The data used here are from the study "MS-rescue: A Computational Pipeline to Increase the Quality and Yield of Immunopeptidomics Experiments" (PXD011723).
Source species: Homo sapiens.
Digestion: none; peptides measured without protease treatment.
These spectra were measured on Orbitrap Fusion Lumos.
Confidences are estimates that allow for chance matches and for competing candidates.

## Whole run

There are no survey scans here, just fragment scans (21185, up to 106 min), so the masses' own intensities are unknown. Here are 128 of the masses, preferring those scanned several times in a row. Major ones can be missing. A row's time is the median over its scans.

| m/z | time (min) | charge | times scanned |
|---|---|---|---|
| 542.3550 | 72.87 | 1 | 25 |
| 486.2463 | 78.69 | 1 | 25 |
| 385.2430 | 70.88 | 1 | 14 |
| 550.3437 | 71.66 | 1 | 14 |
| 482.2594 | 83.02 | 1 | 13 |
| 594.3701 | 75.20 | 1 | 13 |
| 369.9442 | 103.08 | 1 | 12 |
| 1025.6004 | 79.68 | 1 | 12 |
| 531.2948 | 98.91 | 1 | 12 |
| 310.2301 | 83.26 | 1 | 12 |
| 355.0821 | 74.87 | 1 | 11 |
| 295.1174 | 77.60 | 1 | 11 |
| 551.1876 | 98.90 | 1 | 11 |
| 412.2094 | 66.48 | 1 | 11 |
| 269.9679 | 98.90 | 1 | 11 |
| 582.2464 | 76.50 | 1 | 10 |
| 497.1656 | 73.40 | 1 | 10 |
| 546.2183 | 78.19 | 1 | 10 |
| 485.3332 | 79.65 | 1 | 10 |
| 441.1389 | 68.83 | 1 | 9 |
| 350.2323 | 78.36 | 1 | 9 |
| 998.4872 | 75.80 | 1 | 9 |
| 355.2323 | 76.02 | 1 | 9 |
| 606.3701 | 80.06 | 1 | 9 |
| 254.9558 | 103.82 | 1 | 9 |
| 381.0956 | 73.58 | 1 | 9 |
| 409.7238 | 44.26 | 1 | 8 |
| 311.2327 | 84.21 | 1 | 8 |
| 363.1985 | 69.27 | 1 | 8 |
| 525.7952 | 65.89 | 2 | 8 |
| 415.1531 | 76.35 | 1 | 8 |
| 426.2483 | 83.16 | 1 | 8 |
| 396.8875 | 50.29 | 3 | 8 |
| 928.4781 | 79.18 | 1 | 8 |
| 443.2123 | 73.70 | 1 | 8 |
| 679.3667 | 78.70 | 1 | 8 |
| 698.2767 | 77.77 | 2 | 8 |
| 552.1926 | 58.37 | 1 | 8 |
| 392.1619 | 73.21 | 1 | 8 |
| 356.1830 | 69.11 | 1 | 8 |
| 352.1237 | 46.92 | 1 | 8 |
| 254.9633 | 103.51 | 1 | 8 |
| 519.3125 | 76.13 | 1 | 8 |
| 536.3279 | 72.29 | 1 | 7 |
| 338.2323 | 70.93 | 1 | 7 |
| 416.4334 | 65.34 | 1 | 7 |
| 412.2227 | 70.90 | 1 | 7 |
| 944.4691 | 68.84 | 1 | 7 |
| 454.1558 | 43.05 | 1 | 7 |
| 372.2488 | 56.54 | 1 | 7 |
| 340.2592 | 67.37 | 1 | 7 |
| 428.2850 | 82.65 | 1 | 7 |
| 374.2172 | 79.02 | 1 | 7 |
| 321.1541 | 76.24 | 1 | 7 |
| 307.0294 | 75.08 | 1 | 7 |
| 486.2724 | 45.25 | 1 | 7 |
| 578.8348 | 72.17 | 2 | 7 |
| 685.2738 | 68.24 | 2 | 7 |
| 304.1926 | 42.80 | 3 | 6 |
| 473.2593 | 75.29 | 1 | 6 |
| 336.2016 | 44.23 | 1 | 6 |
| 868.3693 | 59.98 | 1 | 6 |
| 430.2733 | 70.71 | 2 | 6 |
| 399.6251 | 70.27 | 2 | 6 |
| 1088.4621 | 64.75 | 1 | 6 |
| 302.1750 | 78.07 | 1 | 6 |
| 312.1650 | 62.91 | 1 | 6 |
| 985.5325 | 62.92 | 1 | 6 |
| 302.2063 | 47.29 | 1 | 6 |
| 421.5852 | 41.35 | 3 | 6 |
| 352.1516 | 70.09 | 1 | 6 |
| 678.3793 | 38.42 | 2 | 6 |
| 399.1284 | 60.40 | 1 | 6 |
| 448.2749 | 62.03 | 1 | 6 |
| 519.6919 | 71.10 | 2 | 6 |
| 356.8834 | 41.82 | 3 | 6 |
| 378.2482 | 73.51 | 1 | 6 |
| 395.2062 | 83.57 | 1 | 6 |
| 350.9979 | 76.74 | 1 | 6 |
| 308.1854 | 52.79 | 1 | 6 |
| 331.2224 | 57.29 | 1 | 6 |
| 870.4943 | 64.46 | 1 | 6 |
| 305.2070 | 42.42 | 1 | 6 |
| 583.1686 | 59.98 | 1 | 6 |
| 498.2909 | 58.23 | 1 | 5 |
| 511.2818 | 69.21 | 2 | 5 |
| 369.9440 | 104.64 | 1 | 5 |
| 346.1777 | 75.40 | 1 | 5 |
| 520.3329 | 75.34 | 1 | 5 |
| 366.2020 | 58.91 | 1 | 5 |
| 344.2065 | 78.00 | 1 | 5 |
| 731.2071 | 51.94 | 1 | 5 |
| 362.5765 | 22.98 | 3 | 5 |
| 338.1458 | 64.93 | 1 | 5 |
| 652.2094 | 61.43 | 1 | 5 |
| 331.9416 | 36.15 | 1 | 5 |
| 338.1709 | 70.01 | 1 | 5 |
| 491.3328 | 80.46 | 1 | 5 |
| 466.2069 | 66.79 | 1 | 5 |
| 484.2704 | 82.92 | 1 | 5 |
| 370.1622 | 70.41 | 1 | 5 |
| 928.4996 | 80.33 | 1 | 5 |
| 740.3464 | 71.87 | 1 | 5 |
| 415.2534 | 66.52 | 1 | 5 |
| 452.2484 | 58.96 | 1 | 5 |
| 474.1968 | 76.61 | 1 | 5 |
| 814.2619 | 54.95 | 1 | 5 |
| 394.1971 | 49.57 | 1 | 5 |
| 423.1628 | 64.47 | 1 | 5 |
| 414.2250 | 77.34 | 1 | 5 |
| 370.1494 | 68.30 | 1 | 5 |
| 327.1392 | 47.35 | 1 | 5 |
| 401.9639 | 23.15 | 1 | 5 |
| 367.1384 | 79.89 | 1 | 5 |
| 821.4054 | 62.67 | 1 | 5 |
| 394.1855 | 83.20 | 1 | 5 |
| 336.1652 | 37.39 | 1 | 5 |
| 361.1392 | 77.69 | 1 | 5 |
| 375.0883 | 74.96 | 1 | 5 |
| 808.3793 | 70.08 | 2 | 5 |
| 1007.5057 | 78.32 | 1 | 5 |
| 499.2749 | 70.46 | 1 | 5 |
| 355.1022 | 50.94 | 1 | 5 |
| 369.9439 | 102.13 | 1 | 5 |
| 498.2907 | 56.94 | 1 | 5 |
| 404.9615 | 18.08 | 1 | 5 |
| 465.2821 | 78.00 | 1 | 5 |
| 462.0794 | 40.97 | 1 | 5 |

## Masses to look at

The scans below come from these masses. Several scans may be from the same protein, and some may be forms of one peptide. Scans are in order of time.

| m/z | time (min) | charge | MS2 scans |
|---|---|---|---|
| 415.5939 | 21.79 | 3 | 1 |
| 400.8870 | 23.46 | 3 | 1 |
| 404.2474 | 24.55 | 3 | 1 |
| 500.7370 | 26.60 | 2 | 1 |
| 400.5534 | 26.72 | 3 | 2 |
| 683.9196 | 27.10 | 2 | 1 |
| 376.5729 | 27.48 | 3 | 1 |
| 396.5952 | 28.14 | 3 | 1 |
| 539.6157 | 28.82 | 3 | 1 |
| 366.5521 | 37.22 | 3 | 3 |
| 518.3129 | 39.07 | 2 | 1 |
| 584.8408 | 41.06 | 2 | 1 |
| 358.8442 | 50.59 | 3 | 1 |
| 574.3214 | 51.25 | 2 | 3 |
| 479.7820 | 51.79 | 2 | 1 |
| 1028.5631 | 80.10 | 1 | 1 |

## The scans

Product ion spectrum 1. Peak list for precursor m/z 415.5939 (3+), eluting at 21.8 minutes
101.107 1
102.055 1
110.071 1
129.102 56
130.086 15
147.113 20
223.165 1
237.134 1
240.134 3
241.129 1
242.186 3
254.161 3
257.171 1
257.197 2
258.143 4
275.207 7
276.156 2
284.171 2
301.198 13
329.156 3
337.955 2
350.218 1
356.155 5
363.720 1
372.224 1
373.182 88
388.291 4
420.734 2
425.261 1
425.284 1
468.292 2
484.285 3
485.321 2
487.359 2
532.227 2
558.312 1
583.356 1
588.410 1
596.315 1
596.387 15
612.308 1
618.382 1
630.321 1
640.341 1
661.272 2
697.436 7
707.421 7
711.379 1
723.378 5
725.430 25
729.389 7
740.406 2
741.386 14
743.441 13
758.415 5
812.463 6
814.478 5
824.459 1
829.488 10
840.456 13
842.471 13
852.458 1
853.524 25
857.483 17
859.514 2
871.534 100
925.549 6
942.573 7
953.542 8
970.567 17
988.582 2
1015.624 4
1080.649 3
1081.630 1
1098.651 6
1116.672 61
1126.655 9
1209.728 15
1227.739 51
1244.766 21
Peptide matches: {"KTRPSSTVIKK": "confident, 99%"}
Source protein: Heterochromatin protein 1-binding protein 3 (HP1BP3, Q5SSJ5)
Assignments: 1116.672 y10, 129.102 y1-H2O, 1244.766 precursor, 147.113 y1, 970.567 b9, 857.483 b8, 130.086 y1-NH3, 741.386 b7-NH3, 840.456 b8-NH3, 829.488 a8, 953.542 b9-NH3, 942.573 a9, 275.207 y2, 758.415 b7, 388.291 y3, 1015.624 y9, 1080.649 b10-H2O, 487.359 y4, 420.734 b8-NH3++, 257.197 y2-H2O, 740.406 b7-H2O, 588.410 y5, 101.107 a1, 640.341 b6-NH3, 1081.630 b10-NH3

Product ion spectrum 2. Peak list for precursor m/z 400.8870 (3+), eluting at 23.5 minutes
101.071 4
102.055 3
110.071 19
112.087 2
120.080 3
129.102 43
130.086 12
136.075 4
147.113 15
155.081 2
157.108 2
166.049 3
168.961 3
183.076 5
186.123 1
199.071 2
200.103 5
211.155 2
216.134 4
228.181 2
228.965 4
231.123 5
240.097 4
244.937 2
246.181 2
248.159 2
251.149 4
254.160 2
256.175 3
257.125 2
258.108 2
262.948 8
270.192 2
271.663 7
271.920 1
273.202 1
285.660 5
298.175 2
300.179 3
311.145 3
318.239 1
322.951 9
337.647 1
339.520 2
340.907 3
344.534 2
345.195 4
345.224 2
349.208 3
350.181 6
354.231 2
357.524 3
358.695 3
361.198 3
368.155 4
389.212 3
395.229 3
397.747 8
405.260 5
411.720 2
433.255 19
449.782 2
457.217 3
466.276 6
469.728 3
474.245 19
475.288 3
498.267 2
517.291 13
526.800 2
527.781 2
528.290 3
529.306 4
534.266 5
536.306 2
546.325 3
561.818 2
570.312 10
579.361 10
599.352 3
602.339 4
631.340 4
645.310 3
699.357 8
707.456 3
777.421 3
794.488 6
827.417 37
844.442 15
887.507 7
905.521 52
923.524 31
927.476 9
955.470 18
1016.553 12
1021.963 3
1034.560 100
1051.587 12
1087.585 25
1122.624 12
Peptide matches: {"RIYHEQQVK": "confident, 99%"}
Source protein: Telomere-associated protein RIF1 (RIF1, Q5UIP0)
Assignments: 129.102 y1-H2O, 827.417 b6, 433.255 b3, 110.071 imm(H), 955.470 b7, 147.113 y1, 130.086 y1-NH3, 570.312 b4, 927.476 a7, 699.357 b5, 350.181 b5++, 285.660 b4++, 405.260 a3, 101.071 imm(Q), 631.340 y5, 136.075 imm(Y), 102.055 imm(E), 469.728 b7-NH3++, 270.192 b2, 246.181 y2, 112.087 imm(R-NH3)

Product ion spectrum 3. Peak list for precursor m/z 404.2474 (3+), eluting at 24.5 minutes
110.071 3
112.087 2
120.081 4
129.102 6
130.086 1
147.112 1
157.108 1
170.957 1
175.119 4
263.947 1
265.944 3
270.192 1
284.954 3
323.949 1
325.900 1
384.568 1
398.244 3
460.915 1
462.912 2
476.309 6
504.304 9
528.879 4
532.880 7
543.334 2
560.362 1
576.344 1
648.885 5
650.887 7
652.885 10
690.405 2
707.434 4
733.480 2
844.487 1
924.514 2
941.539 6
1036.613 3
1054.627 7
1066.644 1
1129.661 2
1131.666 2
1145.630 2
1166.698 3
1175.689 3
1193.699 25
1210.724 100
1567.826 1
Peptide matches: {"RLPHFTKRR": "confident, 99%"}
Source protein: Transcription elongation factor SPT6 (SUPT6H, Q7KZ85)
Assignments: 1210.724 precursor, 504.304 b4, 1054.627 y8, 476.309 a4, 941.539 y7, 175.119 y1, 120.081 imm(F), 707.434 y5, 398.244 precursor-H2O+++, 110.071 imm(H), 1036.613 b8, 543.334 y4-NH3, 690.405 y5-NH3, 924.514 y7-NH3, 112.087 imm(R-NH3), 844.487 y6, 270.192 b2, 560.362 y4, 157.108 y1-H2O

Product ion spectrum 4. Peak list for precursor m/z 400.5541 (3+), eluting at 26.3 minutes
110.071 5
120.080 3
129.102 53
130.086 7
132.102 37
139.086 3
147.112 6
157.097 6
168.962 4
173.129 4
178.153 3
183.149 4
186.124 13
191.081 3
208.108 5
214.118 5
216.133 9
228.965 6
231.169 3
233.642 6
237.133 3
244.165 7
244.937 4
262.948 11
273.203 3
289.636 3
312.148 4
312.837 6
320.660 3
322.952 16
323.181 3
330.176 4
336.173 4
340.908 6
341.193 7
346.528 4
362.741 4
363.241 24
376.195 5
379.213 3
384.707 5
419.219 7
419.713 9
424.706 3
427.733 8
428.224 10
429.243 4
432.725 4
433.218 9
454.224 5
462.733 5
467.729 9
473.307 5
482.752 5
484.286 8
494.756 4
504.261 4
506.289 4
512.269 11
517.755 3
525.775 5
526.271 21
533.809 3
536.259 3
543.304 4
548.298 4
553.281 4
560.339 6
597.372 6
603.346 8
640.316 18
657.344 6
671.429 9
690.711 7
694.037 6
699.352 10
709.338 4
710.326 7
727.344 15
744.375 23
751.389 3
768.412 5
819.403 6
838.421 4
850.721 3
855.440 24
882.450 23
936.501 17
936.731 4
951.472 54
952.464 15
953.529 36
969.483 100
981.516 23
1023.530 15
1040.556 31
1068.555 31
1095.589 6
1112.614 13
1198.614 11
Peptide matches: {"SPRQGNSKNVL": "confident, 99%"}
Source protein: Nuclear receptor subfamily 1 group D member 1 (NR1D1, P20393)
Assignments: 969.483 b9, 951.472 b9-H2O, 132.102 y1, 1040.556 a10, 1068.555 b10, 855.440 b8, 526.271 b5, 640.316 b6, 952.464 b9-NH3, 727.344 b7, 186.124 internal NV-CO, 1112.614 y10, 428.224 b8++, 699.352 a7, 419.713 b8-NH3++, 216.133 internal SK, 419.219 b8-H2O++, 710.326 b7-NH3, 341.193 b3, 1095.589 y10-NH3, 157.097 a2, 560.339 y5, 473.307 y4, 214.118 internal NV, 525.775 b10-H2O++, 838.421 b8-NH3, 312.148 b6-NH3++, 709.338 b7-H2O, 548.298 y10-NH3++, 330.176 internal NSK, 429.243 internal SKNV, 553.281 internal PRQGN, 323.181 b3-H2O, 320.660 b6++, 231.169 y2

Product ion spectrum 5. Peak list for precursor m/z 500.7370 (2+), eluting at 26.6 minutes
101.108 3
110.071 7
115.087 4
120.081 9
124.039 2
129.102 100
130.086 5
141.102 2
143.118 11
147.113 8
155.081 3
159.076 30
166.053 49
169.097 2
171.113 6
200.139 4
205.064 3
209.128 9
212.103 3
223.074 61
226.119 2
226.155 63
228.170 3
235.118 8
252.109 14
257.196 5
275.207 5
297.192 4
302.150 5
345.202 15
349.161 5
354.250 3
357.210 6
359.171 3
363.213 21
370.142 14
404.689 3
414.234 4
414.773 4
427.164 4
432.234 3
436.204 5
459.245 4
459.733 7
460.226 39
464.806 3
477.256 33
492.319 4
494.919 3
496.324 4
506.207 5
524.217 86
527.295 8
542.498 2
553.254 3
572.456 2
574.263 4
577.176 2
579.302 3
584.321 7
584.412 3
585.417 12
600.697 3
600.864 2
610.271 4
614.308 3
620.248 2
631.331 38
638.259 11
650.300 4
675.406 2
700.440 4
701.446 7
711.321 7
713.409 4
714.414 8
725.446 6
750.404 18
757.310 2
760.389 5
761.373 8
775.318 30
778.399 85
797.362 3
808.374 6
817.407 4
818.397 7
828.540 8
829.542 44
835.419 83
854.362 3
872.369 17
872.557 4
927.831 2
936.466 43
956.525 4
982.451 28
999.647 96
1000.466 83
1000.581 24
Peptide matches: {"KPHNPGFGM[Oxidation]": "confident, 99%"}
Source protein: Interleukin enhancer-binding factor 3 (ILF3, Q12906)
Assignments: 524.217 y5, 778.399 b7, 835.419 b8, 1000.466 precursor, 226.155 b2, 223.074 y2, 166.053 y1, 460.226 b4-NH3, 631.331 b6, 477.256 b4, 775.318 y7, 159.076 y2-CH4SO, 363.213 b3, 750.404 a7, 872.369 y8, 345.202 b3-H2O, 370.142 y3, 252.109 internal HN, 638.259 y6, 209.128 b2-NH3, 120.081 imm(F), 761.373 b7-NH3, 235.118 internal PH, 110.071 imm(H), 711.321 y7-CH4SO, 818.397 b8-NH3, 808.374 y8-CH4SO, 760.389 b7-H2O, 349.161 internal PHN, 302.150 internal PGF, 459.245 b4-H2O, 427.164 y4, 817.407 b8-H2O, 650.300 internal PHNPGF, 574.263 y6-CH4SO, 101.108 a1, 205.064 y2-H2O, 359.171 internal PGFG, 212.103 internal NP, 614.308 b6-NH3, 155.081 internal PG

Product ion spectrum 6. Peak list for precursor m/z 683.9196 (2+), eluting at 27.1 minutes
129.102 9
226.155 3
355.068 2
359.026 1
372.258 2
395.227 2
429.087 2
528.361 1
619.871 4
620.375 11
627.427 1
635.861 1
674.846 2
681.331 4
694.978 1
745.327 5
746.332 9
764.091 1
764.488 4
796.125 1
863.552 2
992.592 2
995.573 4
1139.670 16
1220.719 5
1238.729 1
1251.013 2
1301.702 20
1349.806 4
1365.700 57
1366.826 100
Peptide matches: {"KVFEVHVRPKK": "confident, 99%"}
Source protein: Intercellular adhesion molecule 2 (ICAM2, P13598)
Assignments: 1366.826 precursor, 1139.670 y9, 129.102 y1-H2O, 1220.719 b10, 764.488 y6, 995.573 b8, 619.871 y10++, 863.552 y7, 992.592 y8, 372.258 y3, 1238.729 y10, 528.361 y4, 627.427 y5

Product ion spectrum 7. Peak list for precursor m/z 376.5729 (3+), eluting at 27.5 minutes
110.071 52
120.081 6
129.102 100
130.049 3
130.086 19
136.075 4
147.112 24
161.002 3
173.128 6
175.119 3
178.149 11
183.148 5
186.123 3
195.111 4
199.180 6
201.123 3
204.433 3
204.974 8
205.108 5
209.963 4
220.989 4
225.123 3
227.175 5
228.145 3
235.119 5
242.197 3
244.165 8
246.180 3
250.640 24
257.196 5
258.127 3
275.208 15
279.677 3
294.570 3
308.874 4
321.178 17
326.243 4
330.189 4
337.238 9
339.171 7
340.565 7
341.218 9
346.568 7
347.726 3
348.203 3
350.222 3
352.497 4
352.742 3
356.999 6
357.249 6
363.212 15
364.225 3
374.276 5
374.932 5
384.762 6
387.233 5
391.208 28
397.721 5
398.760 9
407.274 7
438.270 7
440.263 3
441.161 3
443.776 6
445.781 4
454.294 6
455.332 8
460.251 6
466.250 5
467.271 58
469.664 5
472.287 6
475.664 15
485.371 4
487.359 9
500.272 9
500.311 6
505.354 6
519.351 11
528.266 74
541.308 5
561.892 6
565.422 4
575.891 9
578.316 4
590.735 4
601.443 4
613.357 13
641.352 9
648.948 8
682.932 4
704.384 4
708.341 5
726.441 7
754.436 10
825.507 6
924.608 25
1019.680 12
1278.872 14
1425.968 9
Peptide matches: {"RAYHLLVKK": "confident, 99%"}
Source protein: Methionine synthase (MTR, Q99707)
Assignments: 129.102 y1-H2O, 528.266 b4, 110.071 imm(H), 391.208 b3, 147.112 y1, 130.086 y1-NH3, 321.178 b5++, 363.212 a3, 275.208 y2, 613.357 a5, 754.436 b6, 487.359 y4, 500.272 a4, 641.352 b5, 726.441 a6, 357.249 y3-NH3, 257.196 y2-H2O, 374.276 y3, 136.075 imm(Y), 326.243 internal LLV, 228.145 b2

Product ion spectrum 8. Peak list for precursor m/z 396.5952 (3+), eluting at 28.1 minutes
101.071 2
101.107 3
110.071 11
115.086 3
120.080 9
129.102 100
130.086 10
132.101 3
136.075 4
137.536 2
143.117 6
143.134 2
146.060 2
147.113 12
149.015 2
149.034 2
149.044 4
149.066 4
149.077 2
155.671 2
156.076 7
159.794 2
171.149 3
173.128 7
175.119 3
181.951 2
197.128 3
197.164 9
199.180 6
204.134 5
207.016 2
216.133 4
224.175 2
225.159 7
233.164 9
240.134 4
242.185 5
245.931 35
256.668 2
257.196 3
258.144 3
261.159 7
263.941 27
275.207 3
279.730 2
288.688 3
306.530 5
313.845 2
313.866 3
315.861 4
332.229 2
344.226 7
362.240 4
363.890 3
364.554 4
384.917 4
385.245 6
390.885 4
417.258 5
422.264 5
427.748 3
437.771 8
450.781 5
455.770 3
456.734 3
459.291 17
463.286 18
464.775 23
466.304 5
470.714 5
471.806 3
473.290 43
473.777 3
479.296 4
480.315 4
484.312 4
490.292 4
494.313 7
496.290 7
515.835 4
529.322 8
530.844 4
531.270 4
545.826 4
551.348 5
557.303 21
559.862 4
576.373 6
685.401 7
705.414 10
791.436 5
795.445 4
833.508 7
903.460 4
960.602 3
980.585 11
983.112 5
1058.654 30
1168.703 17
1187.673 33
Peptide matches: {"KLLKELTSKK": "probable, 90%"}
Source protein: Alpha-1,3-mannosyl-glycoprotein 4-beta-N-acetylglucosaminyltransferase A (MGAT4A, Q9UM21)
Assignments: 129.102 y1-H2O, 463.286 y4, 147.113 y1, 705.414 y6, 130.086 y1-NH3, 833.508 y7, 225.159 b2-NH3, 344.226 y3-H2O, 576.373 y5, 417.258 y7++, 242.185 b2, 362.240 y3, 288.688 y5++, 275.207 y2, 101.107 a1, 257.196 y2-H2O, 224.175 b2-H2O

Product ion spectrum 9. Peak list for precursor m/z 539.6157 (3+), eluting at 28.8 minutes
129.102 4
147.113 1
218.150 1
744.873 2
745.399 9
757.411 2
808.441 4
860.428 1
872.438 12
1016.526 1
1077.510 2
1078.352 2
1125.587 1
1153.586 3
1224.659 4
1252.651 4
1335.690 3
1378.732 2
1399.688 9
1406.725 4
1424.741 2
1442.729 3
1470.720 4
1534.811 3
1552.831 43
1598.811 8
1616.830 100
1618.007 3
Peptide matches: {"RIFVNDDRHVM[Oxidation]AK": "confident, 99%"}
Source protein: Interleukin enhancer-binding factor 3 (ILF3, Q12906)
Assignments: 1616.830 precursor, 872.438 y7, 745.399 b6, 1399.688 b11, 808.441 y7-CH4SO, 1224.659 a10, 1252.651 b10, 129.102 y1-H2O, 1470.720 b12, 1406.725 b12-CH4SO, 1335.690 b11-CH4SO, 1442.729 y12-H2O, 1153.586 b9, 757.411 y6, 1016.526 b8, 860.428 b7, 147.113 y1, 1125.587 a9, 218.150 y2

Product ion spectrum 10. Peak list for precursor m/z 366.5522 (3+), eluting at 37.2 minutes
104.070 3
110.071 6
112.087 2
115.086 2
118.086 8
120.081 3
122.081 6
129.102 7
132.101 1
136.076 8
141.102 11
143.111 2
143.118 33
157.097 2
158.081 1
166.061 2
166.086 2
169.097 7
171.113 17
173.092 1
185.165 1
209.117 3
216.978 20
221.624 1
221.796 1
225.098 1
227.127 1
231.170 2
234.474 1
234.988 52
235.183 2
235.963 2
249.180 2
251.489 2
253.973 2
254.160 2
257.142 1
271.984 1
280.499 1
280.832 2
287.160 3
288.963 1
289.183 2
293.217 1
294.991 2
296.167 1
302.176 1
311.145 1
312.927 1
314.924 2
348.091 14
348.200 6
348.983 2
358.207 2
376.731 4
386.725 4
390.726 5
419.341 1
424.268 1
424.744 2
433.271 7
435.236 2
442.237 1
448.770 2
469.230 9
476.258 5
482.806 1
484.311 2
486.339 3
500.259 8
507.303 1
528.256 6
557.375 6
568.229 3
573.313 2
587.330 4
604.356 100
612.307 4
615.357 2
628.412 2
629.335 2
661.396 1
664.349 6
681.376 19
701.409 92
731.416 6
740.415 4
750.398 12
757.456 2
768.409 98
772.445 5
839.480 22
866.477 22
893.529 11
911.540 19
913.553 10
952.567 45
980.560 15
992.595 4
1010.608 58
Peptide matches: {"SPREAARVLV": "confident, 99%"}
Source protein: Peroxisomal leader peptide-processing protease (TYSND1, Q2T9J0)
Assignments: 768.409 b7, 1010.608 y9, 952.567 a9, 681.376 internal PREAAR, 980.560 b9, 750.398 b7-H2O, 913.553 y8, 118.086 y1, 557.375 y5, 992.595 y9-H2O, 740.415 a7, 612.307 b6, 486.339 y4, 757.456 y7, 112.087 imm(R-NH3), 157.097 a2, 448.770 y8-NH3++, 628.412 y6, 231.170 y2

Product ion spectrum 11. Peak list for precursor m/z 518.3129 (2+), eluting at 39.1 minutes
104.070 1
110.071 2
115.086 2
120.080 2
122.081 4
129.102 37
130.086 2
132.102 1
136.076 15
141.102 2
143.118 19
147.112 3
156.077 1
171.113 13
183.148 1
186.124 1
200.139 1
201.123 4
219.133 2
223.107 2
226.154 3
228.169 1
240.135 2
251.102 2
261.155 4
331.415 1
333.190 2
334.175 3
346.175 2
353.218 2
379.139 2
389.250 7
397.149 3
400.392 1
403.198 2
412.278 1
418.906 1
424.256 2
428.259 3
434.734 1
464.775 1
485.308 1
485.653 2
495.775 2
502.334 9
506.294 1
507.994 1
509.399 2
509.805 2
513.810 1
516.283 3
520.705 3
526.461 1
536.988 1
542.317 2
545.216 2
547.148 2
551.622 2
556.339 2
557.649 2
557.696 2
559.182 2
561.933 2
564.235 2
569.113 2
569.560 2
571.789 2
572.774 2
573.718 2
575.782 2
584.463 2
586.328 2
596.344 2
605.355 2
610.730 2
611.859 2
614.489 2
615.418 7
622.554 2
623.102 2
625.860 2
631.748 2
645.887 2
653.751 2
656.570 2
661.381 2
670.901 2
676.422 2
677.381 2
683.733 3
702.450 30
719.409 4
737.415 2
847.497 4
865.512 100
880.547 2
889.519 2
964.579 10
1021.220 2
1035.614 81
Peptide matches: {"AVYSLIKNK": "confident, 99%"}
Source protein: 5'-AMP-activated protein kinase subunit gamma-2 (PRKAG2, Q9UGJ0)
Assignments: 865.512 y7, 1035.614 precursor, 129.102 y1-H2O, 702.450 y6, 143.118 a2, 136.076 imm(Y), 171.113 b2, 964.579 y8, 502.334 y4, 615.418 y5, 389.250 y3, 847.497 y7-H2O, 261.155 y2, 201.123 internal SL, 334.175 b3, 516.283 b5-H2O, 147.112 y1, 889.519 b8, 130.086 y1-NH3, 509.805 precursor-NH3++, 424.256 y7-H2O++, 251.102 internal YS, 223.107 internal YS-CO, 403.198 b4-H2O, 485.308 y4-NH3

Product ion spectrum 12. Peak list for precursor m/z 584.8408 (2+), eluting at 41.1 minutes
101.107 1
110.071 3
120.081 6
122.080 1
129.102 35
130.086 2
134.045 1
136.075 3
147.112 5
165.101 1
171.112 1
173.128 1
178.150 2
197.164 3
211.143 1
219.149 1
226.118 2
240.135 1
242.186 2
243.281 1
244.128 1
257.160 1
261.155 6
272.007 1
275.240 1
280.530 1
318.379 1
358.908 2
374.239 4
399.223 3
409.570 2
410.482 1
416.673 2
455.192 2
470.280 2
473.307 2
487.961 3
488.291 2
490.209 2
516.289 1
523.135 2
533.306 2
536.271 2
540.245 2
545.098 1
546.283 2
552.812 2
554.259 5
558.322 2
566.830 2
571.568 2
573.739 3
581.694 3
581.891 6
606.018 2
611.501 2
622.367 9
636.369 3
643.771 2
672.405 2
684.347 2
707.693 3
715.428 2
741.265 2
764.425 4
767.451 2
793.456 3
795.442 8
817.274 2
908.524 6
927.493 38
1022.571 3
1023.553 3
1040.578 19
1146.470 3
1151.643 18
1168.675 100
Peptide matches: {"KIYQYVINK": "confident, 99%"}
Source protein: CTP synthase 1 (CTPS1, P17812)
Assignments: 1168.675 precursor, 927.493 y7, 129.102 y1-H2O, 1040.578 y8, 795.442 b6, 261.155 y2, 908.524 b7, 554.259 internal YQYV, 147.112 y1, 374.239 y3, 764.425 y6, 636.369 y5, 1023.553 y8-NH3, 1022.571 b8, 136.075 imm(Y), 473.307 y4, 242.186 b2, 533.306 b4, 130.086 y1-NH3, 455.192 internal YQY, 244.128 y2-NH3, 101.107 a1

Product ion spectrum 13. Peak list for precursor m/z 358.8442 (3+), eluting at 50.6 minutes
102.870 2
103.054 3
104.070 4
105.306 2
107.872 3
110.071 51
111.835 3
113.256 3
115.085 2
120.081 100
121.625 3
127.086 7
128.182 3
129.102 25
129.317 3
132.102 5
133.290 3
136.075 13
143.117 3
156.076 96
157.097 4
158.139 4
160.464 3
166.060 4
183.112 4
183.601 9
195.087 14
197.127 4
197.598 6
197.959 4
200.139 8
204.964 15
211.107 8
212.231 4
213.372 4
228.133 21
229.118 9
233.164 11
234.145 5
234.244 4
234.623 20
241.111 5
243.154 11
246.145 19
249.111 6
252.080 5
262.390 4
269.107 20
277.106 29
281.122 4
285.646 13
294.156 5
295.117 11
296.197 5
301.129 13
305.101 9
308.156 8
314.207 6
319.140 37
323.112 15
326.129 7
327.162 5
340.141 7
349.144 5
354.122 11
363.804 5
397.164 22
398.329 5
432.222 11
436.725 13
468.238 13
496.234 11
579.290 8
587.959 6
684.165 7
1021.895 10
Peptide matches: {"AMHGVFLYH": "confident, 99%"}
Source protein: Methionine synthase (MTR, Q99707)
Assignments: 120.081 imm(F), 156.076 y1, 110.071 imm(H), 319.140 y2, 129.102 internal GV-CO, 397.164 b4, 269.107 internal MH, 195.087 internal HG, 436.725 y7++, 468.238 a5, 136.075 imm(Y), 301.129 y2-H2O, 496.234 b5, 432.222 y3, 579.290 y4, 340.141 b3, 326.129 internal MHG, 241.111 internal MH-CO, 294.156 internal HGV, 157.097 internal GV

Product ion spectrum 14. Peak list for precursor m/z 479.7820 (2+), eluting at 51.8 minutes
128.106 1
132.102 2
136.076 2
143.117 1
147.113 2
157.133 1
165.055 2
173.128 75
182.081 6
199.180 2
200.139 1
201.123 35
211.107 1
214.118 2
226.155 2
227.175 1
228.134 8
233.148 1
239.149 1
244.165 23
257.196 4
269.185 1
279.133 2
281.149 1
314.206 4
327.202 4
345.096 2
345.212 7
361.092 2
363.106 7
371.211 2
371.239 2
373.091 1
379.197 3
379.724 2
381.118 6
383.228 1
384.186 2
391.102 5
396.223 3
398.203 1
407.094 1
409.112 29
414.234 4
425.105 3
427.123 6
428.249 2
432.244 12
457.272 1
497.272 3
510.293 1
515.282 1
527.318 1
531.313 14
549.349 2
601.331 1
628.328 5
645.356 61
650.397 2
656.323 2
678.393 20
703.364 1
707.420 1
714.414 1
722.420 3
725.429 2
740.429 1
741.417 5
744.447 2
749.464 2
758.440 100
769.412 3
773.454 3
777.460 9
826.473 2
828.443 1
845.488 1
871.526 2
Peptide matches: {"SLLNVSTPK": "confident, 99%"}
Source protein: ATPase family AAA domain-containing protein 5 (ATAD5, Q96QE3)
Assignments: 758.440 y7, 173.128 a2, 645.356 y6, 201.123 b2, 244.165 y2, 531.313 y5, 432.244 y4, 228.134 internal LN, 345.212 y3, 628.328 y6-NH3, 741.417 y7-NH3, 327.202 y3-H2O, 414.234 y4-H2O, 314.206 b3, 226.155 y2-H2O, 147.113 y1, 214.118 internal NV, 371.211 y7-NH3++, 199.180 internal LL-CO, 379.724 y7++, 428.249 b4, 871.526 y8, 200.139 internal LN-CO, 227.175 internal LL, 527.318 b5, 510.293 b5-NH3, 740.429 y7-H2O

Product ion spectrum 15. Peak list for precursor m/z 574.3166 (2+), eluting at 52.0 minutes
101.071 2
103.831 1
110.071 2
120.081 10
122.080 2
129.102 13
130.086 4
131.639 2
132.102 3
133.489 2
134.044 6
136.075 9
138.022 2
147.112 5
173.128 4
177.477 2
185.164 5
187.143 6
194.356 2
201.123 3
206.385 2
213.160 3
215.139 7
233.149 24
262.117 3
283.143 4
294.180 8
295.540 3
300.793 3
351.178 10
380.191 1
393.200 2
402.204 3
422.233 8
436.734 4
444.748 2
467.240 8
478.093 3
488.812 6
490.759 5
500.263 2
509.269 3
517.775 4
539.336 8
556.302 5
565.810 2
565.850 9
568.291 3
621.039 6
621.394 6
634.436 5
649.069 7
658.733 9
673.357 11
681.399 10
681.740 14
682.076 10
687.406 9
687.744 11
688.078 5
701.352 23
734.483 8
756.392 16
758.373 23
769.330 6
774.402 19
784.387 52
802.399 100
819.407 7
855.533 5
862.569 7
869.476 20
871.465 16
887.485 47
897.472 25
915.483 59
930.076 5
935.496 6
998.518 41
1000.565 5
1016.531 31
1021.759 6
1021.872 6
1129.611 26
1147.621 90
Peptide matches: {"FYRPHTITL": "probable, 90%"}
Source protein: Phosphatidylserine synthase 1 (PTDSS1, P48651)
Assignments: 802.399 b6, 1147.621 precursor, 915.483 b7, 784.387 b6-H2O, 887.485 a7, 998.518 b8-H2O, 1016.531 b8, 897.472 b7-H2O, 233.149 y2, 701.352 b5, 774.402 a6, 673.357 a5, 681.399 y6, 120.081 imm(F), 351.178 b5++, 136.075 imm(Y), 467.240 b3, 215.139 y2-H2O, 1000.565 y8, 283.143 a2, 132.102 y1, 110.071 imm(H)

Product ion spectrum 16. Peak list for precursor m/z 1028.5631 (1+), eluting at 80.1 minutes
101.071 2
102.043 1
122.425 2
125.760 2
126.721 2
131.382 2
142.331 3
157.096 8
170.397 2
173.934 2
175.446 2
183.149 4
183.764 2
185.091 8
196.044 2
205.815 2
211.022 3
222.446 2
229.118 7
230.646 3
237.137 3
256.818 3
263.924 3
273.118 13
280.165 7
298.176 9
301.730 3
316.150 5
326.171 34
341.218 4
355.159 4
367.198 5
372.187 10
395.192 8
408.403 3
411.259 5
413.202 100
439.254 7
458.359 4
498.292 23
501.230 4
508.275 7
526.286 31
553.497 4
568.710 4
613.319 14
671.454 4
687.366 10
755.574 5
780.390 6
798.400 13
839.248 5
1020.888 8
Peptide matches: {"SPIDISGQVI": "confident, 99%"}
Source protein: Kinesin-like protein KIF20B (KIF20B, Q96Q89)
Assignments: 413.202 b4, 326.171 internal PID, 526.286 b5, 498.292 a5, 613.319 b6, 273.118 internal SGQ, 798.400 b8, 372.187 internal SGQV, 298.176 b3, 157.096 a2, 185.091 b2, 508.275 b5-H2O, 439.254 internal PIDI, 229.118 internal ID, 780.390 b8-H2O, 316.150 internal DIS, 341.218 y3-H2O, 101.071 imm(Q)

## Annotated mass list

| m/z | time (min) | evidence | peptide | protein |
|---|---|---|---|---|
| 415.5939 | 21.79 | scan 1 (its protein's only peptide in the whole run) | KTRPSSTVIKK | HP1BP3 (rests on one peptide) |
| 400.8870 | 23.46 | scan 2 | RIYHEQQVK | RIF1 |
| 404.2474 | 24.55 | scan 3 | RLPHFTKRR | SUPT6H |
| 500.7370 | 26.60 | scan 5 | KPHNPGFGM[Oxidation] | ILF3 |
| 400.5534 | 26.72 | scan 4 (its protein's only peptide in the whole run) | SPRQGNSKNVL | NR1D1 (rests on one peptide) |
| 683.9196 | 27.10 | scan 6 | KVFEVHVRPKK | ICAM2 |
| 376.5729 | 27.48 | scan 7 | RAYHLLVKK | MTR |
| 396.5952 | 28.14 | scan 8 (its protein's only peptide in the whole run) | KLLKELTSKK | MGAT4A (rests on one peptide) |
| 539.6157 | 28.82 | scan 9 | RIFVNDDRHVM[Oxidation]AK | ILF3 |
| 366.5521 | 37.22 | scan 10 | SPREAARVLV | TYSND1 |
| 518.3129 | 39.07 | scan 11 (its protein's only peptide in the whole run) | AVYSLIKNK | PRKAG2 (rests on one peptide) |
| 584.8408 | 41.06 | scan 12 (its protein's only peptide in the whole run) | KIYQYVINK | CTPS1 (rests on one peptide) |
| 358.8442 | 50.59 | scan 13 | AMHGVFLYH | MTR |
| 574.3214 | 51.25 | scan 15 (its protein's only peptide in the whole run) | FYRPHTITL | PTDSS1 (rests on one peptide) |
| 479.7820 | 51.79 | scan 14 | SLLNVSTPK | ATAD5 |
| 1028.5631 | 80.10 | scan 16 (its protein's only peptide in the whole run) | SPIDISGQVI | KIF20B (rests on one peptide) |

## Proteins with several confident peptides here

- Scans 5 and 9: 2 peptides of Interleukin enhancer-binding factor 3 (ILF3, Q12906). These scans cover residues 5-17 and 617-625 of its 894 residues.
- Scans 7 and 13: 2 peptides of Methionine synthase (MTR, Q99707). These scans cover residues 518-526 and 593-601 of its 1265 residues.